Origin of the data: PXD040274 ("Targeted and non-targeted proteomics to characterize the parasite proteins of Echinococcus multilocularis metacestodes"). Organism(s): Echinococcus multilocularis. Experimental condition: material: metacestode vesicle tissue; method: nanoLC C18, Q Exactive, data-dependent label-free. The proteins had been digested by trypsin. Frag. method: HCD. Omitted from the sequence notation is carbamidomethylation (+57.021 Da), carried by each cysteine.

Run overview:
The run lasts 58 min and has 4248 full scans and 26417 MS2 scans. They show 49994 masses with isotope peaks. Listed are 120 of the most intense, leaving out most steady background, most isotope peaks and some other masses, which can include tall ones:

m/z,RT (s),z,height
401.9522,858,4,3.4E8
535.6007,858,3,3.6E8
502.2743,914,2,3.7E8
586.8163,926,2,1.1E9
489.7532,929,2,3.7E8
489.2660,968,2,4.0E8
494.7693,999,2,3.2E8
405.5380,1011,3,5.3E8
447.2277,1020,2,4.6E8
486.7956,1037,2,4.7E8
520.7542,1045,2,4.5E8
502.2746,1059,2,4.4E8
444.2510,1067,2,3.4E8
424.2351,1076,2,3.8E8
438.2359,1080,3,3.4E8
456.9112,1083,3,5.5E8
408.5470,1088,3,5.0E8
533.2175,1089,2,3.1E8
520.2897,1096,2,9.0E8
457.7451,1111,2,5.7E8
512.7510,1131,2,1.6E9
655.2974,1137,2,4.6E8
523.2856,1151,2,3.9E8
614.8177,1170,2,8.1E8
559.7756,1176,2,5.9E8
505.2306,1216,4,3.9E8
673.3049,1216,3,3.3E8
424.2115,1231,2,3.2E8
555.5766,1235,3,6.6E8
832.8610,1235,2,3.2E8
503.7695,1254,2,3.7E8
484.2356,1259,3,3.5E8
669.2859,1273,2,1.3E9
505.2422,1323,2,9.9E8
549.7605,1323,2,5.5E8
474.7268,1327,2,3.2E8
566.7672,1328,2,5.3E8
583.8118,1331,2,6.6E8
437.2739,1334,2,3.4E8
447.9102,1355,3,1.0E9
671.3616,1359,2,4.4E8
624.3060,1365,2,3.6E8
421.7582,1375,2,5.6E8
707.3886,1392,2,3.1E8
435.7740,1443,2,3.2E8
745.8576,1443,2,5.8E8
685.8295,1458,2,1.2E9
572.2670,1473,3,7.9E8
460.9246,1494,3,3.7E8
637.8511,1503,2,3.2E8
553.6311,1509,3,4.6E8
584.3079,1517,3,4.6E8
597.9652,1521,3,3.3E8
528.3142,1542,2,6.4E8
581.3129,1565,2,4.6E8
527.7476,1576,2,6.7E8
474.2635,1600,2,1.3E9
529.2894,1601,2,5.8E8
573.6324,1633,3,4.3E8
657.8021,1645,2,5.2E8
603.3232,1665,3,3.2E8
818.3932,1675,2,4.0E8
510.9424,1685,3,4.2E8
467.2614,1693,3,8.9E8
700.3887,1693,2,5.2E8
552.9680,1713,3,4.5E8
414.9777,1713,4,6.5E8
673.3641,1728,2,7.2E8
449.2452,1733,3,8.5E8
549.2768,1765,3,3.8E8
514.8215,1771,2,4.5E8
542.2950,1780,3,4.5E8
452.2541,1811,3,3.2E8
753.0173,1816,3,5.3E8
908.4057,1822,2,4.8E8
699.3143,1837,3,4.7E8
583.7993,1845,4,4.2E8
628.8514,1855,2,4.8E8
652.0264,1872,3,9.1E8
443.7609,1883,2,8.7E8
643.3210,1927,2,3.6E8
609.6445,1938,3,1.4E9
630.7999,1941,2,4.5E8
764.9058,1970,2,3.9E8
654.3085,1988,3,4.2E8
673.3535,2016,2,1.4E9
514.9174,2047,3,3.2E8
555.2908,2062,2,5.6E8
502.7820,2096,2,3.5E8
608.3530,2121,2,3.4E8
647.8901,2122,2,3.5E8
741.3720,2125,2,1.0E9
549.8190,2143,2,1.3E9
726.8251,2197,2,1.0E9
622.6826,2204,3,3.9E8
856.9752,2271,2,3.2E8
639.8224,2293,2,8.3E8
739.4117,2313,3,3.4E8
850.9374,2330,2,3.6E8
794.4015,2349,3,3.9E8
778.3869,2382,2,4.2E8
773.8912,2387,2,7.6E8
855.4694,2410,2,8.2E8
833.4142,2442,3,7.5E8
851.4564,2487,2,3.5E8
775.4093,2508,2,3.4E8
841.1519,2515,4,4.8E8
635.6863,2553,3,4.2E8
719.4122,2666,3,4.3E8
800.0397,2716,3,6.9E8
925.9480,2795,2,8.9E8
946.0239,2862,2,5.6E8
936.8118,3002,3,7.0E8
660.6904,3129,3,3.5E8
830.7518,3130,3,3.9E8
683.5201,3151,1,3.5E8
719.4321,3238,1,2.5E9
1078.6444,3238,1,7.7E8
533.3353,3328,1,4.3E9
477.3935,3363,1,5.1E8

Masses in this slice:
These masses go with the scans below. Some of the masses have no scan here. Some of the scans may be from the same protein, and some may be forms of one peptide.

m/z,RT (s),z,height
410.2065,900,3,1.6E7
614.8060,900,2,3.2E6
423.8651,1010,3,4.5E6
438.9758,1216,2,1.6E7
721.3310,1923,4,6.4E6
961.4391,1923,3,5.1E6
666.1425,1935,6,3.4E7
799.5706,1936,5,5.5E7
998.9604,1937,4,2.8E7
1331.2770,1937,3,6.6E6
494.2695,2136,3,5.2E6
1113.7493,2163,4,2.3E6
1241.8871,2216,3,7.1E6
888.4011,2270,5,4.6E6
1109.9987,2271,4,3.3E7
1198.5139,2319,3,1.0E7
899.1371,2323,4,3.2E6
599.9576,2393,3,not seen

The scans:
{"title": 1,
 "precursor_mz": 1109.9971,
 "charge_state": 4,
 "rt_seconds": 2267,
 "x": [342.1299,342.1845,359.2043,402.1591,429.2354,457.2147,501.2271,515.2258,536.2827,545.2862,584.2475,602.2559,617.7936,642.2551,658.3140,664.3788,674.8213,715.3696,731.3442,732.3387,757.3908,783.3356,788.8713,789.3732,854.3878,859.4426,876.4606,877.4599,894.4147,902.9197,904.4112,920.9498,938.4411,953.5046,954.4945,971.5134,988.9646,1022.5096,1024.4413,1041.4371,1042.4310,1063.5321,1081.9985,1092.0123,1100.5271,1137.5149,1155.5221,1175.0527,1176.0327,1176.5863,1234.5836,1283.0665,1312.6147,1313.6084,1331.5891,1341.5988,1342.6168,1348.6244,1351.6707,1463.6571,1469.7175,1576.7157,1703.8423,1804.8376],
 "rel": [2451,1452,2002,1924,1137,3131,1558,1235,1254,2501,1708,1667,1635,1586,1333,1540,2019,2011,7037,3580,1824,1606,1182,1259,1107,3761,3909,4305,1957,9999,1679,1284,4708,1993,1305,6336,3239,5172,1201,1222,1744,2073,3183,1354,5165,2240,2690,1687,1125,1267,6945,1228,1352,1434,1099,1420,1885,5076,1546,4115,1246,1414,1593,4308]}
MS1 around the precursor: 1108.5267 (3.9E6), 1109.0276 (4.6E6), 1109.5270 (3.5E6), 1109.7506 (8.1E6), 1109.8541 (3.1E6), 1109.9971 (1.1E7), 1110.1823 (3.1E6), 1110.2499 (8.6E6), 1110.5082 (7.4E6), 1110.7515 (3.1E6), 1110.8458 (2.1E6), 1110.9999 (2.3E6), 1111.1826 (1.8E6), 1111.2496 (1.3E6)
Peak assignments:
m/z 359.2043: y3 +SPR
m/z 545.2862: y4 +W
m/z 731.3442: y6 +GE
m/z 859.4426: y7 +K
m/z 1022.5096: y8 +Y
m/z 1137.5149: y9 +D
m/z 1234.5836: y10 +P
m/z 617.7936: y10 2+
m/z 1348.6244: y11 +N
m/z 674.8213: y11 2+
m/z 1463.6571: y12 +D
m/z 732.3387: y12 2+
m/z 1576.7157: y13 +I
m/z 788.8713: y13 2+
m/z 854.3878: y14 2+ +M
m/z 1804.8376: y15 +P
m/z 902.9197: y15 2+
m/z 938.4411: y16 2+ +A
m/z 988.9646: y17 2+ +T
m/z 1081.9985: y18 2+ +W
m/z 1175.0527: y20 2+ +GE
m/z 1283.0665: y22 2+ +TD
m/z 429.2354: b4
m/z 715.3696: b7 +TNA
m/z 971.5134: b9 +KQ
m/z 1312.6147: b12 +PED
m/z 1331.5891: y11-NH3
m/z 894.4147: y15-NH3 2+
m/z 953.5046: b9-H2O
m/z 954.4945: b9-NH3
m/z 342.1299: internal PED
m/z 342.1845: internal PMI
m/z 402.1591: internal DTNA
m/z 457.2147: internal PMID
m/z 789.3732: y13 2+ M+1
m/z 1313.6084: b12 M+1
Suggested sequence: TIVDTNAKQPEDWN[Deamidated]EETDGEWTAPMIDNPDYKGEWSPR isolated at M+1
Estimated confidence: 50%
Alternative assignments: TIVDTNAKQPEDWNEETDGEWTAPMIDNPDYKGEWSPR isolated at M+2 35%
Either deamidation, or the instrument picked a heavier isotope.
From: Calreticulin (A0A068YA41)

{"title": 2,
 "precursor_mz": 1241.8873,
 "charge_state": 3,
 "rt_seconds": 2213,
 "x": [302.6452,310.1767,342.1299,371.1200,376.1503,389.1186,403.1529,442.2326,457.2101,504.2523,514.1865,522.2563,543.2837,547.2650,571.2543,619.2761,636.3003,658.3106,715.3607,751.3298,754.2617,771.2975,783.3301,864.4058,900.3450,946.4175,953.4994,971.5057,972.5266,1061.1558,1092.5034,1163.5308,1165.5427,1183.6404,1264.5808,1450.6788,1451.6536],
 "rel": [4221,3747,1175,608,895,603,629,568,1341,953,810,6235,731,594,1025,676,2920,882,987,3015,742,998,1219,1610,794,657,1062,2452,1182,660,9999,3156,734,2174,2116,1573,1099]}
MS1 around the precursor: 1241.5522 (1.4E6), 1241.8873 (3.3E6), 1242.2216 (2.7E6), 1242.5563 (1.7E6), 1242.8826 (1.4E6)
Peak assignments:
m/z 310.1767: y2 +YK
m/z 522.2563: y4 +PD
m/z 636.3003: y5 +N
m/z 751.3298: y6 +D
m/z 864.4058: y7 +I
m/z 1092.5034: y9 +PM
m/z 1163.5308: y10 +A
m/z 1264.5808: y11 +T
m/z 1450.6788: y12 +W
m/z 715.3607: b7
m/z 971.5057: b9 +KQ
m/z 504.2523: y4-H2O
m/z 619.2761: y5-NH3
m/z 953.4994: b9-H2O
m/z 342.1299: internal PED
m/z 376.1503: internal PDY
m/z 457.2101: internal PMID
m/z 571.2543: internal PMIDN
m/z 771.2975: internal PEDWNE
Suggested sequence: TIVDTNAKQPEDWNEETDGEWTAPMIDNPDYK isolated at M+1
Estimated confidence: 85%
From: Calreticulin (A0A068YA41)

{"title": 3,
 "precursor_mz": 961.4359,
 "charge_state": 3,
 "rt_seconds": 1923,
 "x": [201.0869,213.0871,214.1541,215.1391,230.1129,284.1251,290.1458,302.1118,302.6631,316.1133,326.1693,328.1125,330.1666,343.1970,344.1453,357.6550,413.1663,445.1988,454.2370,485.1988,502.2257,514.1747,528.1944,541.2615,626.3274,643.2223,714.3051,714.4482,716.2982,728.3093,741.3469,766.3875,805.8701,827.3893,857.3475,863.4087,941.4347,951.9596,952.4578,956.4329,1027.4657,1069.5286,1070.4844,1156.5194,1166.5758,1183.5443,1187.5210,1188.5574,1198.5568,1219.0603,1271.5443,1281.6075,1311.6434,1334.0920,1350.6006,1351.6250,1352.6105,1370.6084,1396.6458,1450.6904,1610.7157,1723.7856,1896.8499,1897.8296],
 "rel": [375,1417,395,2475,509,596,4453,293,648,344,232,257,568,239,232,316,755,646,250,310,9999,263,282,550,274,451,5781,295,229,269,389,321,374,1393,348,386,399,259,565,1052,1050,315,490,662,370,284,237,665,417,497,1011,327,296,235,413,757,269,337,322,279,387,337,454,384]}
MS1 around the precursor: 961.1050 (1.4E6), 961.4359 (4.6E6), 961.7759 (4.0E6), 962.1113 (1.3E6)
Peak assignments:
m/z 290.1458: y2 +DR
m/z 502.2257: y4 +PD
m/z 714.3051: y6 +PD
m/z 357.6550: y6 2+
m/z 827.3893: y7 +I
m/z 956.4329: y8 +E
m/z 1027.4657: y9 +A
m/z 1156.5194: y10 +E
m/z 1271.5443: y11 +D
m/z 1370.6084: y12 +V
m/z 1896.8499: y16
m/z 1219.0603: y21 2+
m/z 1334.0920: y23 2+ +DD
m/z 215.1391: b2 +TI
m/z 330.1666: b3 +D
m/z 445.1988: b4 +D
m/z 728.3093: b7 +PDA
m/z 857.3475: b8 +E
m/z 863.4087: b15 2+
m/z 485.1988: y4-NH3
m/z 1352.6105: y12-H2O
m/z 201.0869: internal AE
m/z 213.0871: internal DP
m/z 284.1251: internal PDA
m/z 302.1118: internal DW
m/z 316.1133: internal DAE
m/z 326.1693: internal IPD
m/z 328.1125: internal DDP
m/z 344.1453: internal IDD
m/z 413.1663: internal PDAE
m/z 541.2615: internal PDAEK
m/z 626.3274: internal PKDWV
Suggested sequence: TIDDPDAEKPKDWVDEAEIPDPDDR isolated at M+1
Estimated confidence: 99%
From: Calreticulin (A0A068YA41)

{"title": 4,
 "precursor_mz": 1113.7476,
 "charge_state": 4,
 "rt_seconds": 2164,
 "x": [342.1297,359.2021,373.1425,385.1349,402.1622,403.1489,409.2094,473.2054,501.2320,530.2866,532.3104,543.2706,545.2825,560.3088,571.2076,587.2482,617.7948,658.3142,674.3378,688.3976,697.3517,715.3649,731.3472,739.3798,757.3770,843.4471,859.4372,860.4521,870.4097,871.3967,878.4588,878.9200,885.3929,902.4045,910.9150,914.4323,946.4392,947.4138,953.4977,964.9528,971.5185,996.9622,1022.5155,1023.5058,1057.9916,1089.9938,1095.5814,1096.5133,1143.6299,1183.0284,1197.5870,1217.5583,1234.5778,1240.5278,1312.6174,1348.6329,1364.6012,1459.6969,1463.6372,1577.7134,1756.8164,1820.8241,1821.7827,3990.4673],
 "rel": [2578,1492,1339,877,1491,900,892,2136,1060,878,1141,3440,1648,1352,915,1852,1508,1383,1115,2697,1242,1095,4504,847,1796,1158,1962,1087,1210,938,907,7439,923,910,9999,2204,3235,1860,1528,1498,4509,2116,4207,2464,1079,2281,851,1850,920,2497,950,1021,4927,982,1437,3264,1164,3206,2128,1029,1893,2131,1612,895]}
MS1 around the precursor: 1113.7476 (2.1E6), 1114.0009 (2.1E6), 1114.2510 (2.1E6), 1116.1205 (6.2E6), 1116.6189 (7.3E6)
Peak assignments:
m/z 359.2021: y3 +SPR
m/z 545.2825: y4 +W
m/z 674.3378: y5 +E
m/z 731.3472: y6 +G
m/z 859.4372: y7 +K
m/z 1022.5155: y8 +Y
m/z 1234.5778: y10 +PD
m/z 617.7948: y10 2+
m/z 1348.6329: y11 +N
m/z 1463.6372: y12 +D
m/z 1820.8241: y15 +PM[Oxidation]I
m/z 910.9150: y15 2+
m/z 946.4392: y16 2+ +A
m/z 996.9622: y17 2+ +T
m/z 1089.9938: y18 2+ +W
m/z 1183.0284: y20 2+ +GE
m/z 1240.5278: y21 2+ +D
m/z 530.2866: b5
m/z 715.3649: b7 +NA
m/z 843.4471: b8 +K
m/z 971.5185: b9 +Q
m/z 1312.6174: b12 +PED
m/z 871.3967: b15 2+ +WNE
m/z 1364.6012: b24 2+
m/z 1217.5583: y10-NH3
m/z 1756.8164: y15-CH4SO
m/z 878.9200: y15-CH4SO 2+
m/z 902.4045: y15-NH3 2+
m/z 914.4323: y16-CH4SO 2+
m/z 964.9528: y17-CH4SO 2+
m/z 1057.9916: y18-CH4SO 2+
m/z 697.3517: b7-H2O
m/z 953.4977: b9-H2O
m/z 342.1297: internal PED
m/z 402.1622: internal DTNA
m/z 473.2054: internal PM[Oxidation]ID
m/z 587.2482: internal PM[Oxidation]IDN
Suggested sequence: TIVDTNAKQPEDWNEETDGEWTAPM[Oxidation]IDNPDYKGEWSPR isolated at M+1
Estimated confidence: 98%
From: Calreticulin (A0A068YA41)

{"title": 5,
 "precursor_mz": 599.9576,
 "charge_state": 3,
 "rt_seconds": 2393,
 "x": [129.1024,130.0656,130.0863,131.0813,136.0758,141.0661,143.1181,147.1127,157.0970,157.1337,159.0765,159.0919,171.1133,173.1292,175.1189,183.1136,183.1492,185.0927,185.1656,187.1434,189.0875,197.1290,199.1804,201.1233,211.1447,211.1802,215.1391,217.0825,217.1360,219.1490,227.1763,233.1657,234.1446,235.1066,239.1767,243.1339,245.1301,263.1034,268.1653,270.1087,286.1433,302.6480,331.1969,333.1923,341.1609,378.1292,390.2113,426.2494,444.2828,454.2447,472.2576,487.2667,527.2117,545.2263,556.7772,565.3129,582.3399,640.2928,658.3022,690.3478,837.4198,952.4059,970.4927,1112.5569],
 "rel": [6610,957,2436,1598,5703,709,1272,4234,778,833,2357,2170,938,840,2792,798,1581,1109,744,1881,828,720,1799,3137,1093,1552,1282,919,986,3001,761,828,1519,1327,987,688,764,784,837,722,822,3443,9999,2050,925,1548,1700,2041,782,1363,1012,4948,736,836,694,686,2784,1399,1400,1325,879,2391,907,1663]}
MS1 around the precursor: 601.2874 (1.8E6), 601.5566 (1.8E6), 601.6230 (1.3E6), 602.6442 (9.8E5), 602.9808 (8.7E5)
Peak assignments:
m/z 147.1127: y1 +K
m/z 234.1446: y2 +S
m/z 331.1969: y3 +P
m/z 444.2828: y4 +I
m/z 690.3478: y6 +DM
m/z 837.4198: y7 +F
m/z 189.0875: b2 +TS
m/z 129.1024: y1-H2O
m/z 130.0863: y1-NH3
m/z 157.0970: y3-H2O 2+
m/z 658.3022: b7-H2O
m/z 378.1292: internal DFD
Suggested sequence: TSETGSLVADFDMIPSK
Estimated confidence: 90%
From: Calreticulin (A0A068YA41)

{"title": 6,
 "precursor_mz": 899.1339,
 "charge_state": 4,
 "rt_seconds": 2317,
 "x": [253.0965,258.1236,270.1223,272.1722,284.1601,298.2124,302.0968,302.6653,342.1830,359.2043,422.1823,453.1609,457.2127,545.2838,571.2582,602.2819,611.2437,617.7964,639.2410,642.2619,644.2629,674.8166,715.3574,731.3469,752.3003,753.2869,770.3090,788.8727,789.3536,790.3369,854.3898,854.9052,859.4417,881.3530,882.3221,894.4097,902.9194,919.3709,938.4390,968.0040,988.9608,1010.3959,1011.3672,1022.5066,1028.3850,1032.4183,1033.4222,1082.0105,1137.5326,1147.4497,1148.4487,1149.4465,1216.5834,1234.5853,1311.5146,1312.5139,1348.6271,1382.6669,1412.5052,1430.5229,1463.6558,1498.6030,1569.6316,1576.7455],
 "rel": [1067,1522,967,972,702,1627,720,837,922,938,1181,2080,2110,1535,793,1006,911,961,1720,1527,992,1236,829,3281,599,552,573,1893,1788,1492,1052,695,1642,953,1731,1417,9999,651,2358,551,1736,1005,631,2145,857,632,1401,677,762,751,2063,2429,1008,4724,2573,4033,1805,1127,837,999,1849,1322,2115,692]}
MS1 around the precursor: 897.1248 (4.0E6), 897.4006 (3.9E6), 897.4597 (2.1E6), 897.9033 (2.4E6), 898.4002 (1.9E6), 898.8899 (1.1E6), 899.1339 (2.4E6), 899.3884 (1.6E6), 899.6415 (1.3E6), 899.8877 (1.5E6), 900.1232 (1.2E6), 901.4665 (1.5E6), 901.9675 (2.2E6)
Peak assignments:
m/z 272.1722: y2 +PR
m/z 359.2043: y3 +S
m/z 545.2838: y4 +W
m/z 731.3469: y6 +GE
m/z 859.4417: y7 +K
m/z 1022.5066: y8 +Y
m/z 1137.5326: y9 +D
m/z 1234.5853: y10 +P
m/z 617.7964: y10 2+
m/z 1348.6271: y11 +N
m/z 674.8166: y11 2+
m/z 1463.6558: y12 +D
m/z 1576.7455: y13 +I
m/z 788.8727: y13 2+
m/z 854.3898: y14 2+ +M
m/z 902.9194: y15 2+ +P
m/z 602.2819: y15 3+
m/z 938.4390: y16 2+ +A
m/z 988.9608: y17 2+ +T
m/z 1082.0105: y18 2+ +W
m/z 770.3090: b6
m/z 1430.5229: b12
m/z 1216.5834: y10-H2O
m/z 894.4097: y15-NH3 2+
m/z 453.1609: b4-NH3
m/z 639.2410: b5-NH3
m/z 752.3003: b6-H2O
m/z 753.2869: b6-NH3
m/z 882.3221: b7-NH3
m/z 1011.3672: b8-NH3
m/z 302.0968: internal DGE
m/z 342.1830: internal PMI
m/z 457.2127: internal PMID
m/z 571.2582: internal PMIDN
Suggested sequence: QPEDWNEETDGEWTAPMIDNPDYKGEWSPR isolated at M+1
Estimated confidence: 99%
From: Calreticulin (A0A068YA41)

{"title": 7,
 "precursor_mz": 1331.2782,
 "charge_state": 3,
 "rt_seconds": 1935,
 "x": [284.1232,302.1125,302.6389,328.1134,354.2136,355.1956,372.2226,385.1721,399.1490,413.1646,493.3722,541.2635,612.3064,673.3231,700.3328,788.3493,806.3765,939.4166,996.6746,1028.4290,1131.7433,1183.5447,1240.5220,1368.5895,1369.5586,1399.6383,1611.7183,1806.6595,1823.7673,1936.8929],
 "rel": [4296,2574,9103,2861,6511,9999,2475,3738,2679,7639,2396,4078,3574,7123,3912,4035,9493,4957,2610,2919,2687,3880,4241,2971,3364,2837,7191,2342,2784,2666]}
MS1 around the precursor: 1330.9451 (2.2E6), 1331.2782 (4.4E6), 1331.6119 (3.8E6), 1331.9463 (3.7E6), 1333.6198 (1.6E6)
Peak assignments:
m/z 372.2226: y3 +QPK
m/z 673.3231: y5 +WD
m/z 788.3493: y6 +D
m/z 1399.6383: y11
m/z 700.3328: y11 2+
m/z 1611.7183: y13 +PD
m/z 806.3765: y13 2+
m/z 1936.8929: y16 +IPD
m/z 354.2136: y3-H2O
m/z 355.1956: y3-NH3
m/z 284.1232: internal PDA
m/z 328.1134: internal DDP
m/z 399.1490: internal DPDA
m/z 413.1646: internal PDAE
m/z 612.3064: internal PDDRK
Suggested sequence: TIDDPDAEKPKDWVDEAEIPDPDDRKPDDWDQPK isolated at M+1
Estimated confidence: 60%
From: Calreticulin (A0A068YA41), if the peptide is right

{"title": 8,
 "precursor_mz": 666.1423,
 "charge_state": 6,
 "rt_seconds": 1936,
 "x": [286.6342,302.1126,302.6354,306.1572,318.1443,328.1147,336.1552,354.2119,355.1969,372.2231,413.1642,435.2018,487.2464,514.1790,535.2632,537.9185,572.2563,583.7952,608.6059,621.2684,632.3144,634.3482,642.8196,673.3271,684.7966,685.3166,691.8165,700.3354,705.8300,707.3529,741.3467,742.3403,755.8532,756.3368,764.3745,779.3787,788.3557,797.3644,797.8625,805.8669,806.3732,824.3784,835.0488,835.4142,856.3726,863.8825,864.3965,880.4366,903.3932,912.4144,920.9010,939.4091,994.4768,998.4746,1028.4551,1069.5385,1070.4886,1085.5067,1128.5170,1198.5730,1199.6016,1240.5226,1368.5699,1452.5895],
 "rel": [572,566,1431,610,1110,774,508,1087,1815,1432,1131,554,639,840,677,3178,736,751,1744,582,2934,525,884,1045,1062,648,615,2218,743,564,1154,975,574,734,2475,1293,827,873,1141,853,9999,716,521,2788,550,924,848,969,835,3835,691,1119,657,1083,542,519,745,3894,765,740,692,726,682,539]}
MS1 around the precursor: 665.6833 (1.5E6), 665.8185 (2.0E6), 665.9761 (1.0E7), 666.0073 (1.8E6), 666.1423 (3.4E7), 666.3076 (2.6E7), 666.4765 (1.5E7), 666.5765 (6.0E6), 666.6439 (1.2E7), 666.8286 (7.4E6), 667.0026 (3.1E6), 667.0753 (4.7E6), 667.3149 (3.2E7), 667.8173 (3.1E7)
Peak assignments:
m/z 372.2231: y3 +QPK
m/z 487.2464: y4 +D
m/z 673.3271: y5 +W
m/z 788.3557: y6 +D
m/z 903.3932: y7 +D
m/z 1128.5170: y9 +KP
m/z 642.8196: y10 2+ +R
m/z 700.3354: y11 2+ +D
m/z 806.3732: y13 2+ +PD
m/z 537.9185: y13 3+
m/z 863.8825: y14 2+ +D
m/z 912.4144: y15 2+ +P
m/z 608.6059: y15 3+
m/z 354.2119: y3-H2O
m/z 355.1969: y3-NH3
m/z 691.8165: y11-NH3 2+
m/z 797.8625: y13-NH3 2+
m/z 797.3644: b14-NH3 2+
m/z 302.1126: internal DW
m/z 328.1147: internal DDP
m/z 413.1642: internal PDAE
Suggested sequence: TIDDPDAEKPKDWVDEAEIPDPDDRKPDDWDQPK isolated at M+1
Estimated confidence: 90%
From: Calreticulin (A0A068YA41)

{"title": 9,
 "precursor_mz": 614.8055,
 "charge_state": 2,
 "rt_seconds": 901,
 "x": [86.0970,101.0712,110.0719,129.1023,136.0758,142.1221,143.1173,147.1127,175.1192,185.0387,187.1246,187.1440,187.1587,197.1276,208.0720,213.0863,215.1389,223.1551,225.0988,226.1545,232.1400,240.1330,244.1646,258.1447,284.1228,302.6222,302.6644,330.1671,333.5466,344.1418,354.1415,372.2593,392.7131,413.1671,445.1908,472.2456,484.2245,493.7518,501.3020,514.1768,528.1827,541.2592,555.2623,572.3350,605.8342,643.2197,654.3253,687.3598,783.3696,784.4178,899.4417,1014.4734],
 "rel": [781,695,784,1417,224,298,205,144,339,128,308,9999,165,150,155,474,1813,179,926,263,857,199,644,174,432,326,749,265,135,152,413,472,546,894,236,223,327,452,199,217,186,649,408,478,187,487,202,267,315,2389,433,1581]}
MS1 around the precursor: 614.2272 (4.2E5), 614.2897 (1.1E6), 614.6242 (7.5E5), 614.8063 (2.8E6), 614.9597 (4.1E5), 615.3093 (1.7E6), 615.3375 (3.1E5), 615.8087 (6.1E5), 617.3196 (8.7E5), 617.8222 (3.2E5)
Peak assignments:
m/z 147.1127: y1 +K
m/z 244.1646: y2 +P
m/z 372.2593: y3 +K
m/z 501.3020: y4 +E
m/z 572.3350: y5 +A
m/z 687.3598: y6 +D
m/z 784.4178: y7 +P
m/z 392.7131: y7 2+
m/z 899.4417: y8 +D
m/z 1014.4734: y9 +D
m/z 215.1389: b2 +TI
m/z 330.1671: b3 +D
m/z 445.1908: b4 +D
m/z 129.1023: y1-H2O
m/z 226.1545: y2-H2O
m/z 197.1276: b2-H2O
m/z 484.2245: b9-H2O 2+
m/z 187.1440: a2
m/z 213.0863: internal DP
m/z 240.1330: internal EK-H2O
m/z 258.1447: internal EK
m/z 284.1228: internal PDA
m/z 344.1418: internal IDD
m/z 413.1671: internal PDAE
m/z 541.2592: internal PDAEK
m/z 86.0970: Imm-L/I
Suggested sequence: TIDDPDAEKPK
Estimated confidence: 99%
From: Calreticulin (A0A068YA41)
Likely interfering peptide: SHEVKEQGYEVAHDGR/3 at m/z 614.29, with y1 175.1192, b2 225.0988, y2 232.1400, b3 354.1415, y5 555.2623, y6 654.3253, y7 783.3696

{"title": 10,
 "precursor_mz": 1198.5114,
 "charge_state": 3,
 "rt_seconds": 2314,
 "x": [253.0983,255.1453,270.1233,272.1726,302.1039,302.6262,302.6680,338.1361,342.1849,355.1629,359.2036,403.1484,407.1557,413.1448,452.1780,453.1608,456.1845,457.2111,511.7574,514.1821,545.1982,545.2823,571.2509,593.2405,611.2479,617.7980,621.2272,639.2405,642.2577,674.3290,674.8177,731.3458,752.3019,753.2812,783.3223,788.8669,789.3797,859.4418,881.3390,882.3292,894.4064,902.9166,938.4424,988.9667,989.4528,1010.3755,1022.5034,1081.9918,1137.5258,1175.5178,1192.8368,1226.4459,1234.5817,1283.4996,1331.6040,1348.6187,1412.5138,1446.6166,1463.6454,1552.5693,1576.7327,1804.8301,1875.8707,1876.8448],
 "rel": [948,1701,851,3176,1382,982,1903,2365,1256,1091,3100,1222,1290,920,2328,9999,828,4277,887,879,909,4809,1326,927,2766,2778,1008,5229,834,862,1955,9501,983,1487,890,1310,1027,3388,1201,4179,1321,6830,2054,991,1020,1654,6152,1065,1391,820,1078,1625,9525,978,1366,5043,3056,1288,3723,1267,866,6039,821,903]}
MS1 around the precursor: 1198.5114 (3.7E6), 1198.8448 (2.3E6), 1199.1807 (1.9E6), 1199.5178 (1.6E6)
Peak assignments:
m/z 272.1726: y2 +PR
m/z 359.2036: y3 +S
m/z 545.2823: y4 +W
m/z 674.3290: y5 +E
m/z 731.3458: y6 +G
m/z 859.4418: y7 +K
m/z 1022.5034: y8 +Y
m/z 511.7574: y8 2+
m/z 1137.5258: y9 +D
m/z 1234.5817: y10 +P
m/z 617.7980: y10 2+
m/z 1348.6187: y11 +N
m/z 674.8177: y11 2+
m/z 1463.6454: y12 +D
m/z 1576.7327: y13 +I
m/z 788.8669: y13 2+
m/z 1804.8301: y15 +PM
m/z 902.9166: y15 2+
m/z 1875.8707: y16 +A
m/z 938.4424: y16 2+
m/z 988.9667: y17 2+ +T
m/z 1081.9918: y18 2+ +W
m/z 355.1629: b3 +QPE
m/z 255.1453: y2-NH3
m/z 1331.6040: y11-NH3
m/z 1446.6166: y12-NH3
m/z 894.4064: y15-NH3 2+
m/z 338.1361: b3-NH3
m/z 452.1780: b4-H2O
m/z 453.1608: b4-NH3
m/z 639.2405: b5-NH3
m/z 752.3019: b6-H2O
m/z 753.2812: b6-NH3
m/z 881.3390: b7-H2O
m/z 882.3292: b7-NH3
m/z 1010.3755: b8-H2O
m/z 1226.4459: b10-H2O
m/z 1283.4996: b11-H2O
m/z 1412.5138: b12-H2O
m/z 342.1849: internal PMI
m/z 403.1484: internal ETDG
m/z 457.2111: internal PMID
m/z 545.1982: internal EDWN
m/z 571.2509: internal PMIDN
Suggested sequence: QPEDWNEETDGEWTAPMIDNPDYKGEWSPR isolated at M+1
Estimated confidence: 99%
From: Calreticulin (A0A068YA41)

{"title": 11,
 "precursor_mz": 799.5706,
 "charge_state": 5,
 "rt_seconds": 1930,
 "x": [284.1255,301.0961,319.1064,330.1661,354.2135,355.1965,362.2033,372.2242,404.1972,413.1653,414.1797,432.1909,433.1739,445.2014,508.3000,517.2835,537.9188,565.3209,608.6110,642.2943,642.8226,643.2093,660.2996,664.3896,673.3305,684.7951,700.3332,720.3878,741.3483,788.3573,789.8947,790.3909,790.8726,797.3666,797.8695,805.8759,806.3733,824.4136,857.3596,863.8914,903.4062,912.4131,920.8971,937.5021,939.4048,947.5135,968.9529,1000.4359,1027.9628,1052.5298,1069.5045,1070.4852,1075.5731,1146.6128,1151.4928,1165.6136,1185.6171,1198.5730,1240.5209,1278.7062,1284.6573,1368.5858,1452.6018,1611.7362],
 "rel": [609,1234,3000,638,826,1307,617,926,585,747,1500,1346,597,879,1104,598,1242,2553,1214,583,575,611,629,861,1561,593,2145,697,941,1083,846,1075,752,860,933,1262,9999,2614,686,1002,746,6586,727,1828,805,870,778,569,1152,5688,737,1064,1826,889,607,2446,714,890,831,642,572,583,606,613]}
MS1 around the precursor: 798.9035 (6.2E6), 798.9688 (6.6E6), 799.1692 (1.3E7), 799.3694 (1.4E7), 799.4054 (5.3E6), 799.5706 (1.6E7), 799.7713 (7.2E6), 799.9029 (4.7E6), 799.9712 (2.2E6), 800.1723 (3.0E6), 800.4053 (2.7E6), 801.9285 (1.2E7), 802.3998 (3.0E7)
Peak assignments:
m/z 372.2242: y3 +QPK
m/z 673.3305: y5 +WD
m/z 788.3573: y6 +D
m/z 1000.4359: y8 +PD
m/z 642.8226: y10 2+ +RK
m/z 700.3332: y11 2+ +D
m/z 1611.7362: y13 +PD
m/z 806.3733: y13 2+
m/z 537.9188: y13 3+
m/z 863.8914: y14 2+ +D
m/z 912.4131: y15 2+ +P
m/z 608.6110: y15 3+
m/z 968.9529: y16 2+ +I
m/z 330.1661: b3 +TID
m/z 857.3596: b8
m/z 1027.9628: b18 2+
m/z 354.2135: y3-H2O
m/z 355.1965: y3-NH3
m/z 903.4062: y15-H2O 2+
m/z 284.1255: internal PDA
m/z 413.1653: internal PDAE
Suggested sequence: TIDDPDAEKPKDWVDEAEIPDPDDRKPDDWDQPK isolated at M+3
Estimated confidence: 90%
From: Calreticulin (A0A068YA41)

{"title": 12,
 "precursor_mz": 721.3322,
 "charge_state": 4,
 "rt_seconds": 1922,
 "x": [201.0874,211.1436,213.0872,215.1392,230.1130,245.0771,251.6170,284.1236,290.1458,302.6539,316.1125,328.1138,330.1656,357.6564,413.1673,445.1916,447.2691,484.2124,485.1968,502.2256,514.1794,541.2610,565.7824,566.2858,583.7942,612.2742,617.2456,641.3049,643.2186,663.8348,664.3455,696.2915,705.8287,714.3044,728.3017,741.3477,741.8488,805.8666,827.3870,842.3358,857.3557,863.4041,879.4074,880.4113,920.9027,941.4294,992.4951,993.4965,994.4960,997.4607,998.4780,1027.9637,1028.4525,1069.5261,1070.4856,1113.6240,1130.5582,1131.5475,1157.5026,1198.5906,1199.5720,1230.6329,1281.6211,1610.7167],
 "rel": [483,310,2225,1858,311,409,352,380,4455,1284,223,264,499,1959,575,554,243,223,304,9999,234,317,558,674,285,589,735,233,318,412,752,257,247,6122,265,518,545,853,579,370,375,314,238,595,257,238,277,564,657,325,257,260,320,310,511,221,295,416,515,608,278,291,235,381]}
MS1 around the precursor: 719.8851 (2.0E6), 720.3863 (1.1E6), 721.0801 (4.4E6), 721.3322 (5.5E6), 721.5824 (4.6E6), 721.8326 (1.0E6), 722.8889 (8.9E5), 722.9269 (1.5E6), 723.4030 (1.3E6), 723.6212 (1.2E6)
Peak assignments:
m/z 290.1458: y2 +DR
m/z 502.2256: y4 +PD
m/z 251.6170: y4 2+
m/z 617.2456: y5 +D
m/z 714.3044: y6 +P
m/z 357.6564: y6 2+
m/z 827.3870: y7 +I
m/z 215.1392: b2 +TI
m/z 330.1656: b3 +D
m/z 445.1916: b4 +D
m/z 728.3017: b7 +PDA
m/z 857.3557: b8 +E
m/z 863.4041: b15 2+
m/z 1027.9637: b18 2+ +EAE
m/z 484.2124: y4-H2O
m/z 485.1968: y4-NH3
m/z 696.2915: y6-H2O
m/z 201.0874: internal AE
m/z 211.1436: internal IP
m/z 213.0872: internal DP
m/z 245.0771: internal DE
m/z 284.1236: internal PDA
m/z 316.1125: internal DAE
m/z 328.1138: internal DDP
m/z 413.1673: internal PDAE
m/z 541.2610: internal PDAEK
Suggested sequence: TIDDPDAEKPKDWVDEAEIPDPDDR isolated at M+1
Estimated confidence: 90%
From: Calreticulin (A0A068YA41)

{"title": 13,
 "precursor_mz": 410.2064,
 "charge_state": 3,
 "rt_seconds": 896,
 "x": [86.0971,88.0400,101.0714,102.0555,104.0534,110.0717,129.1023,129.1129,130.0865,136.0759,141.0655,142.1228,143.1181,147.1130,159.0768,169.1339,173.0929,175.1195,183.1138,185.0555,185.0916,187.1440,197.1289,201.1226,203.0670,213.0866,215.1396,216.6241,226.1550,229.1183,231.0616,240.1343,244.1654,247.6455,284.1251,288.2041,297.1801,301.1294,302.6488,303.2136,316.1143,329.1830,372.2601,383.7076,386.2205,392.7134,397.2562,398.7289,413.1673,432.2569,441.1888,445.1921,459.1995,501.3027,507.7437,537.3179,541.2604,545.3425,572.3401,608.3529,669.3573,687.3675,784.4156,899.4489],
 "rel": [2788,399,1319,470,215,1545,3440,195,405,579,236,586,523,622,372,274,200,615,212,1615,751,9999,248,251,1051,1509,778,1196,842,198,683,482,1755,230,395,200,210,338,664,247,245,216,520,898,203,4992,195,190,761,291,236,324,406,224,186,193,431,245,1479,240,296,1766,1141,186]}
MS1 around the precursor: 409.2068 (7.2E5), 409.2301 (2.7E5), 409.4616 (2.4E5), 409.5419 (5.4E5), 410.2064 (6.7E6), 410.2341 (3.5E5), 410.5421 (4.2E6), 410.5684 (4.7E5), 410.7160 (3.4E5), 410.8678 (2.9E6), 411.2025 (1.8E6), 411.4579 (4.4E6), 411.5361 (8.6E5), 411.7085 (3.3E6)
The same neutral mass as scan 9, in a different charge state and at about the same time. Recurring here: that scan's y2, y3, y4, y5, y6, y7, y7 2+ and y8.
Peak assignments:
m/z 147.1130: y1 +K
m/z 244.1654: y2 +P
m/z 372.2601: y3 +K
m/z 501.3027: y4 +E
m/z 572.3401: y5 +A
m/z 687.3675: y6 +D
m/z 784.4156: y7 +P
m/z 392.7134: y7 2+
m/z 899.4489: y8 +D
m/z 507.7437: y9 2+ +D
m/z 215.1396: b2 +TI
m/z 445.1921: b4 +DD
m/z 129.1023: y1-H2O
m/z 130.0865: y1-NH3
m/z 226.1550: y2-H2O
m/z 669.3573: y6-H2O
m/z 383.7076: y7-H2O 2+
m/z 197.1289: b2-H2O
m/z 187.1440: a2
m/z 185.0916: internal DP-CO
m/z 201.1226: internal ID-CO
m/z 203.0670: internal DD-CO
m/z 213.0866: internal DP
m/z 229.1183: internal ID
m/z 231.0616: internal DD
m/z 284.1251: internal PDA
m/z 316.1143: internal DAE
m/z 329.1830: internal AEK
m/z 413.1673: internal PDAE
m/z 541.2604: internal PDAEK
m/z 86.0971: Imm-L/I
m/z 88.0400: Imm-D
m/z 102.0555: Imm-E
Suggested sequence: TIDDPDAEKPK
Estimated confidence: 99%
From: Calreticulin (A0A068YA41)

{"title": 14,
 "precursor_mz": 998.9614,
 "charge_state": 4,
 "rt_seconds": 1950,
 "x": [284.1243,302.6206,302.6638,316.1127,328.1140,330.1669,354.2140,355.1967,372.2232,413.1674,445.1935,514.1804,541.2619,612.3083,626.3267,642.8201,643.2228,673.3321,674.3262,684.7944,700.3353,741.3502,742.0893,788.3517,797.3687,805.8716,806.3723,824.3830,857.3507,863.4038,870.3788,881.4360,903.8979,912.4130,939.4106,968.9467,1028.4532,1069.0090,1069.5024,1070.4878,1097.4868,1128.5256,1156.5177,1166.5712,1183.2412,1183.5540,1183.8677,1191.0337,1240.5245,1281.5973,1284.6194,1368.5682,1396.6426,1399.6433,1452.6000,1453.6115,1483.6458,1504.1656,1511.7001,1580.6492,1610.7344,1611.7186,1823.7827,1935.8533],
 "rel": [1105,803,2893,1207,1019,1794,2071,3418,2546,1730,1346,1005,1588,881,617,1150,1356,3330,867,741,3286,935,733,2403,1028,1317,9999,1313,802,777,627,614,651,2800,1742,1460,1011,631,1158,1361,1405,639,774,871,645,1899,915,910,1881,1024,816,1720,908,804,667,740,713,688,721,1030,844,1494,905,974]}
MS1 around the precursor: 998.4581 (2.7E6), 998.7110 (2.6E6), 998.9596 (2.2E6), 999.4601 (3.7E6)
Peak assignments:
m/z 372.2232: y3 +QPK
m/z 673.3321: y5 +WD
m/z 788.3517: y6 +D
m/z 1128.5256: y9 +KPD
m/z 1284.6194: y10 +R
m/z 642.8201: y10 2+
m/z 1399.6433: y11 +D
m/z 700.3353: y11 2+
m/z 1611.7186: y13 +PD
m/z 806.3723: y13 2+
m/z 912.4130: y15 2+ +PD
m/z 968.9467: y16 2+ +I
m/z 1069.0090: y18 2+ +AE
m/z 1191.0337: y20 2+ +DE
m/z 330.1669: b3 +TID
m/z 445.1935: b4 +D
m/z 857.3507: b8
m/z 1511.7001: b13
m/z 863.4038: b15 2+ +VD
m/z 354.2140: y3-H2O
m/z 355.1967: y3-NH3
m/z 903.8979: y15-NH3 2+
m/z 797.3687: b14-NH3 2+
m/z 284.1243: internal PDA
m/z 316.1127: internal DAE
m/z 328.1140: internal DDP
m/z 413.1674: internal PDAE
m/z 541.2619: internal PDAEK
m/z 612.3083: internal PDDRK
m/z 626.3267: internal PKDWV
m/z 1069.5024: y18 2+ M+1
Suggested sequence: TIDDPDAEKPKDWVDEAEIPDPDDRKPDDWDQPK isolated at M+2
Estimated confidence: 90%
From: Calreticulin (A0A068YA41)

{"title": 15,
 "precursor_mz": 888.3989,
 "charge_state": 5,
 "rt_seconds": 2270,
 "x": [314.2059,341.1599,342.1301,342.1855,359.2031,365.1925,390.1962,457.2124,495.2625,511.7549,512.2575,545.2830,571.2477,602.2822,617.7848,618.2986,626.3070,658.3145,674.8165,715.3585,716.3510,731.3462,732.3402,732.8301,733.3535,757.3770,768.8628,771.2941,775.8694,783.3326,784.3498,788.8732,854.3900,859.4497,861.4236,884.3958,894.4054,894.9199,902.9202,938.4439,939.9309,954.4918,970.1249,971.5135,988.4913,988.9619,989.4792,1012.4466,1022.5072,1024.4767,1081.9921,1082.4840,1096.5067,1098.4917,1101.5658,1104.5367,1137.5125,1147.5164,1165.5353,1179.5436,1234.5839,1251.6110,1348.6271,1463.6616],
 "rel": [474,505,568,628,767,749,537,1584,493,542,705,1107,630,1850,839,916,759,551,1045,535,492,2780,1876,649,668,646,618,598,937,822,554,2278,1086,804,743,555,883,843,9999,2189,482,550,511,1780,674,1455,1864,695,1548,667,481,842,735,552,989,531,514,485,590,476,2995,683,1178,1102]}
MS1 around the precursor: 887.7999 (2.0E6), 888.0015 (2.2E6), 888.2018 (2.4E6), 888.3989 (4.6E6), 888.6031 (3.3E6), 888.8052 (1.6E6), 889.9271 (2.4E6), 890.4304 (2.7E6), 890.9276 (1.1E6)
Peak assignments:
m/z 359.2031: y3 +SPR
m/z 545.2830: y4 +W
m/z 731.3462: y6 +GE
m/z 859.4497: y7 +K
m/z 1022.5072: y8 +Y
m/z 511.7549: y8 2+
m/z 1234.5839: y10 +PD
m/z 1348.6271: y11 +N
m/z 674.8165: y11 2+
m/z 1463.6616: y12 +D
m/z 788.8732: y13 2+ +I
m/z 854.3900: y14 2+ +M
m/z 902.9202: y15 2+ +P
m/z 602.2822: y15 3+
m/z 938.4439: y16 2+ +A
m/z 988.9619: y17 2+ +T
m/z 1081.9921: y18 2+ +W
m/z 314.2059: b3 +TIV
m/z 715.3585: b7
m/z 971.5135: b9 +KQ
m/z 894.4054: y15-NH3 2+
m/z 626.3070: b6-H2O
m/z 954.4918: b9-NH3
m/z 884.3958: precursor-H2O 5+
m/z 342.1301: internal PED
m/z 342.1855: internal PMI
m/z 457.2124: internal PMID
m/z 512.2575: y8 2+ M+1
Suggested sequence: TIVDTNAKQPEDWN[Deamidated]EETDGEWTAPMIDNPDYKGEWSPR isolated at M+2
Estimated confidence: 65%
Alternative assignments: TIVDTNAKQPEDWNEETDGEWTAPMIDNPDYKGEWSPR isolated at M+3 20%
Either deamidation, or the instrument picked a heavier isotope.
From: Calreticulin (A0A068YA41)

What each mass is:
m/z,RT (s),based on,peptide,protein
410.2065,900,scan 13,TIDDPDAEKPK,Calreticulin (A0A068YA41)
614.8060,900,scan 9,TIDDPDAEKPK,Calreticulin (A0A068YA41)
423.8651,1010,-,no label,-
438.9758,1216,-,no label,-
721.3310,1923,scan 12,TIDDPDAEKPKDWVDEAEIPDPDDR isolated at M+1,Calreticulin (A0A068YA41)
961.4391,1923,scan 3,TIDDPDAEKPKDWVDEAEIPDPDDR isolated at M+1,Calreticulin (A0A068YA41)
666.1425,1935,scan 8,TIDDPDAEKPKDWVDEAEIPDPDDRKPDDWDQPK isolated at M+1,Calreticulin (A0A068YA41)
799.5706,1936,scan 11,TIDDPDAEKPKDWVDEAEIPDPDDRKPDDWDQPK isolated at M+3,Calreticulin (A0A068YA41)
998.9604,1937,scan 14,TIDDPDAEKPKDWVDEAEIPDPDDRKPDDWDQPK isolated at M+2,Calreticulin (A0A068YA41)
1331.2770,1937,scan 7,TIDDPDAEKPKDWVDEAEIPDPDDRKPDDWDQPK isolated at M+1 (uncertain),"Calreticulin (A0A068YA41), if the peptide is right"
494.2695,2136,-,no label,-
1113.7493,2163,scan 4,TIVDTNAKQPEDWNEETDGEWTAPM[Oxidation]IDNPDYKGEWSPR isolated at M+1,Calreticulin (A0A068YA41)
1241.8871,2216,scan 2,TIVDTNAKQPEDWNEETDGEWTAPMIDNPDYK isolated at M+1,Calreticulin (A0A068YA41)
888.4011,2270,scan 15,TIVDTNAKQPEDWN[Deamidated]EETDGEWTAPMIDNPDYKGEWSPR isolated at M+2 (uncertain),Calreticulin (A0A068YA41)
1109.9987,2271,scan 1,TIVDTNAKQPEDWN[Deamidated]EETDGEWTAPMIDNPDYKGEWSPR isolated at M+1 (uncertain),Calreticulin (A0A068YA41)
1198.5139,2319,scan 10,QPEDWNEETDGEWTAPMIDNPDYKGEWSPR isolated at M+1,Calreticulin (A0A068YA41)
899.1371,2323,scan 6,QPEDWNEETDGEWTAPMIDNPDYKGEWSPR isolated at M+1,Calreticulin (A0A068YA41)
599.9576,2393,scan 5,TSETGSLVADFDMIPSK,Calreticulin (A0A068YA41)

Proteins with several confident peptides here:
- Scans 1, 2, 3, 4, 5, 6, 8, 9, 10, 11, 12, 13, 14 and 15: 7 peptides of Calreticulin (A0A068YA41). These scans cover residues 189-277 of its 395 residues. Scan 7 may belong here too.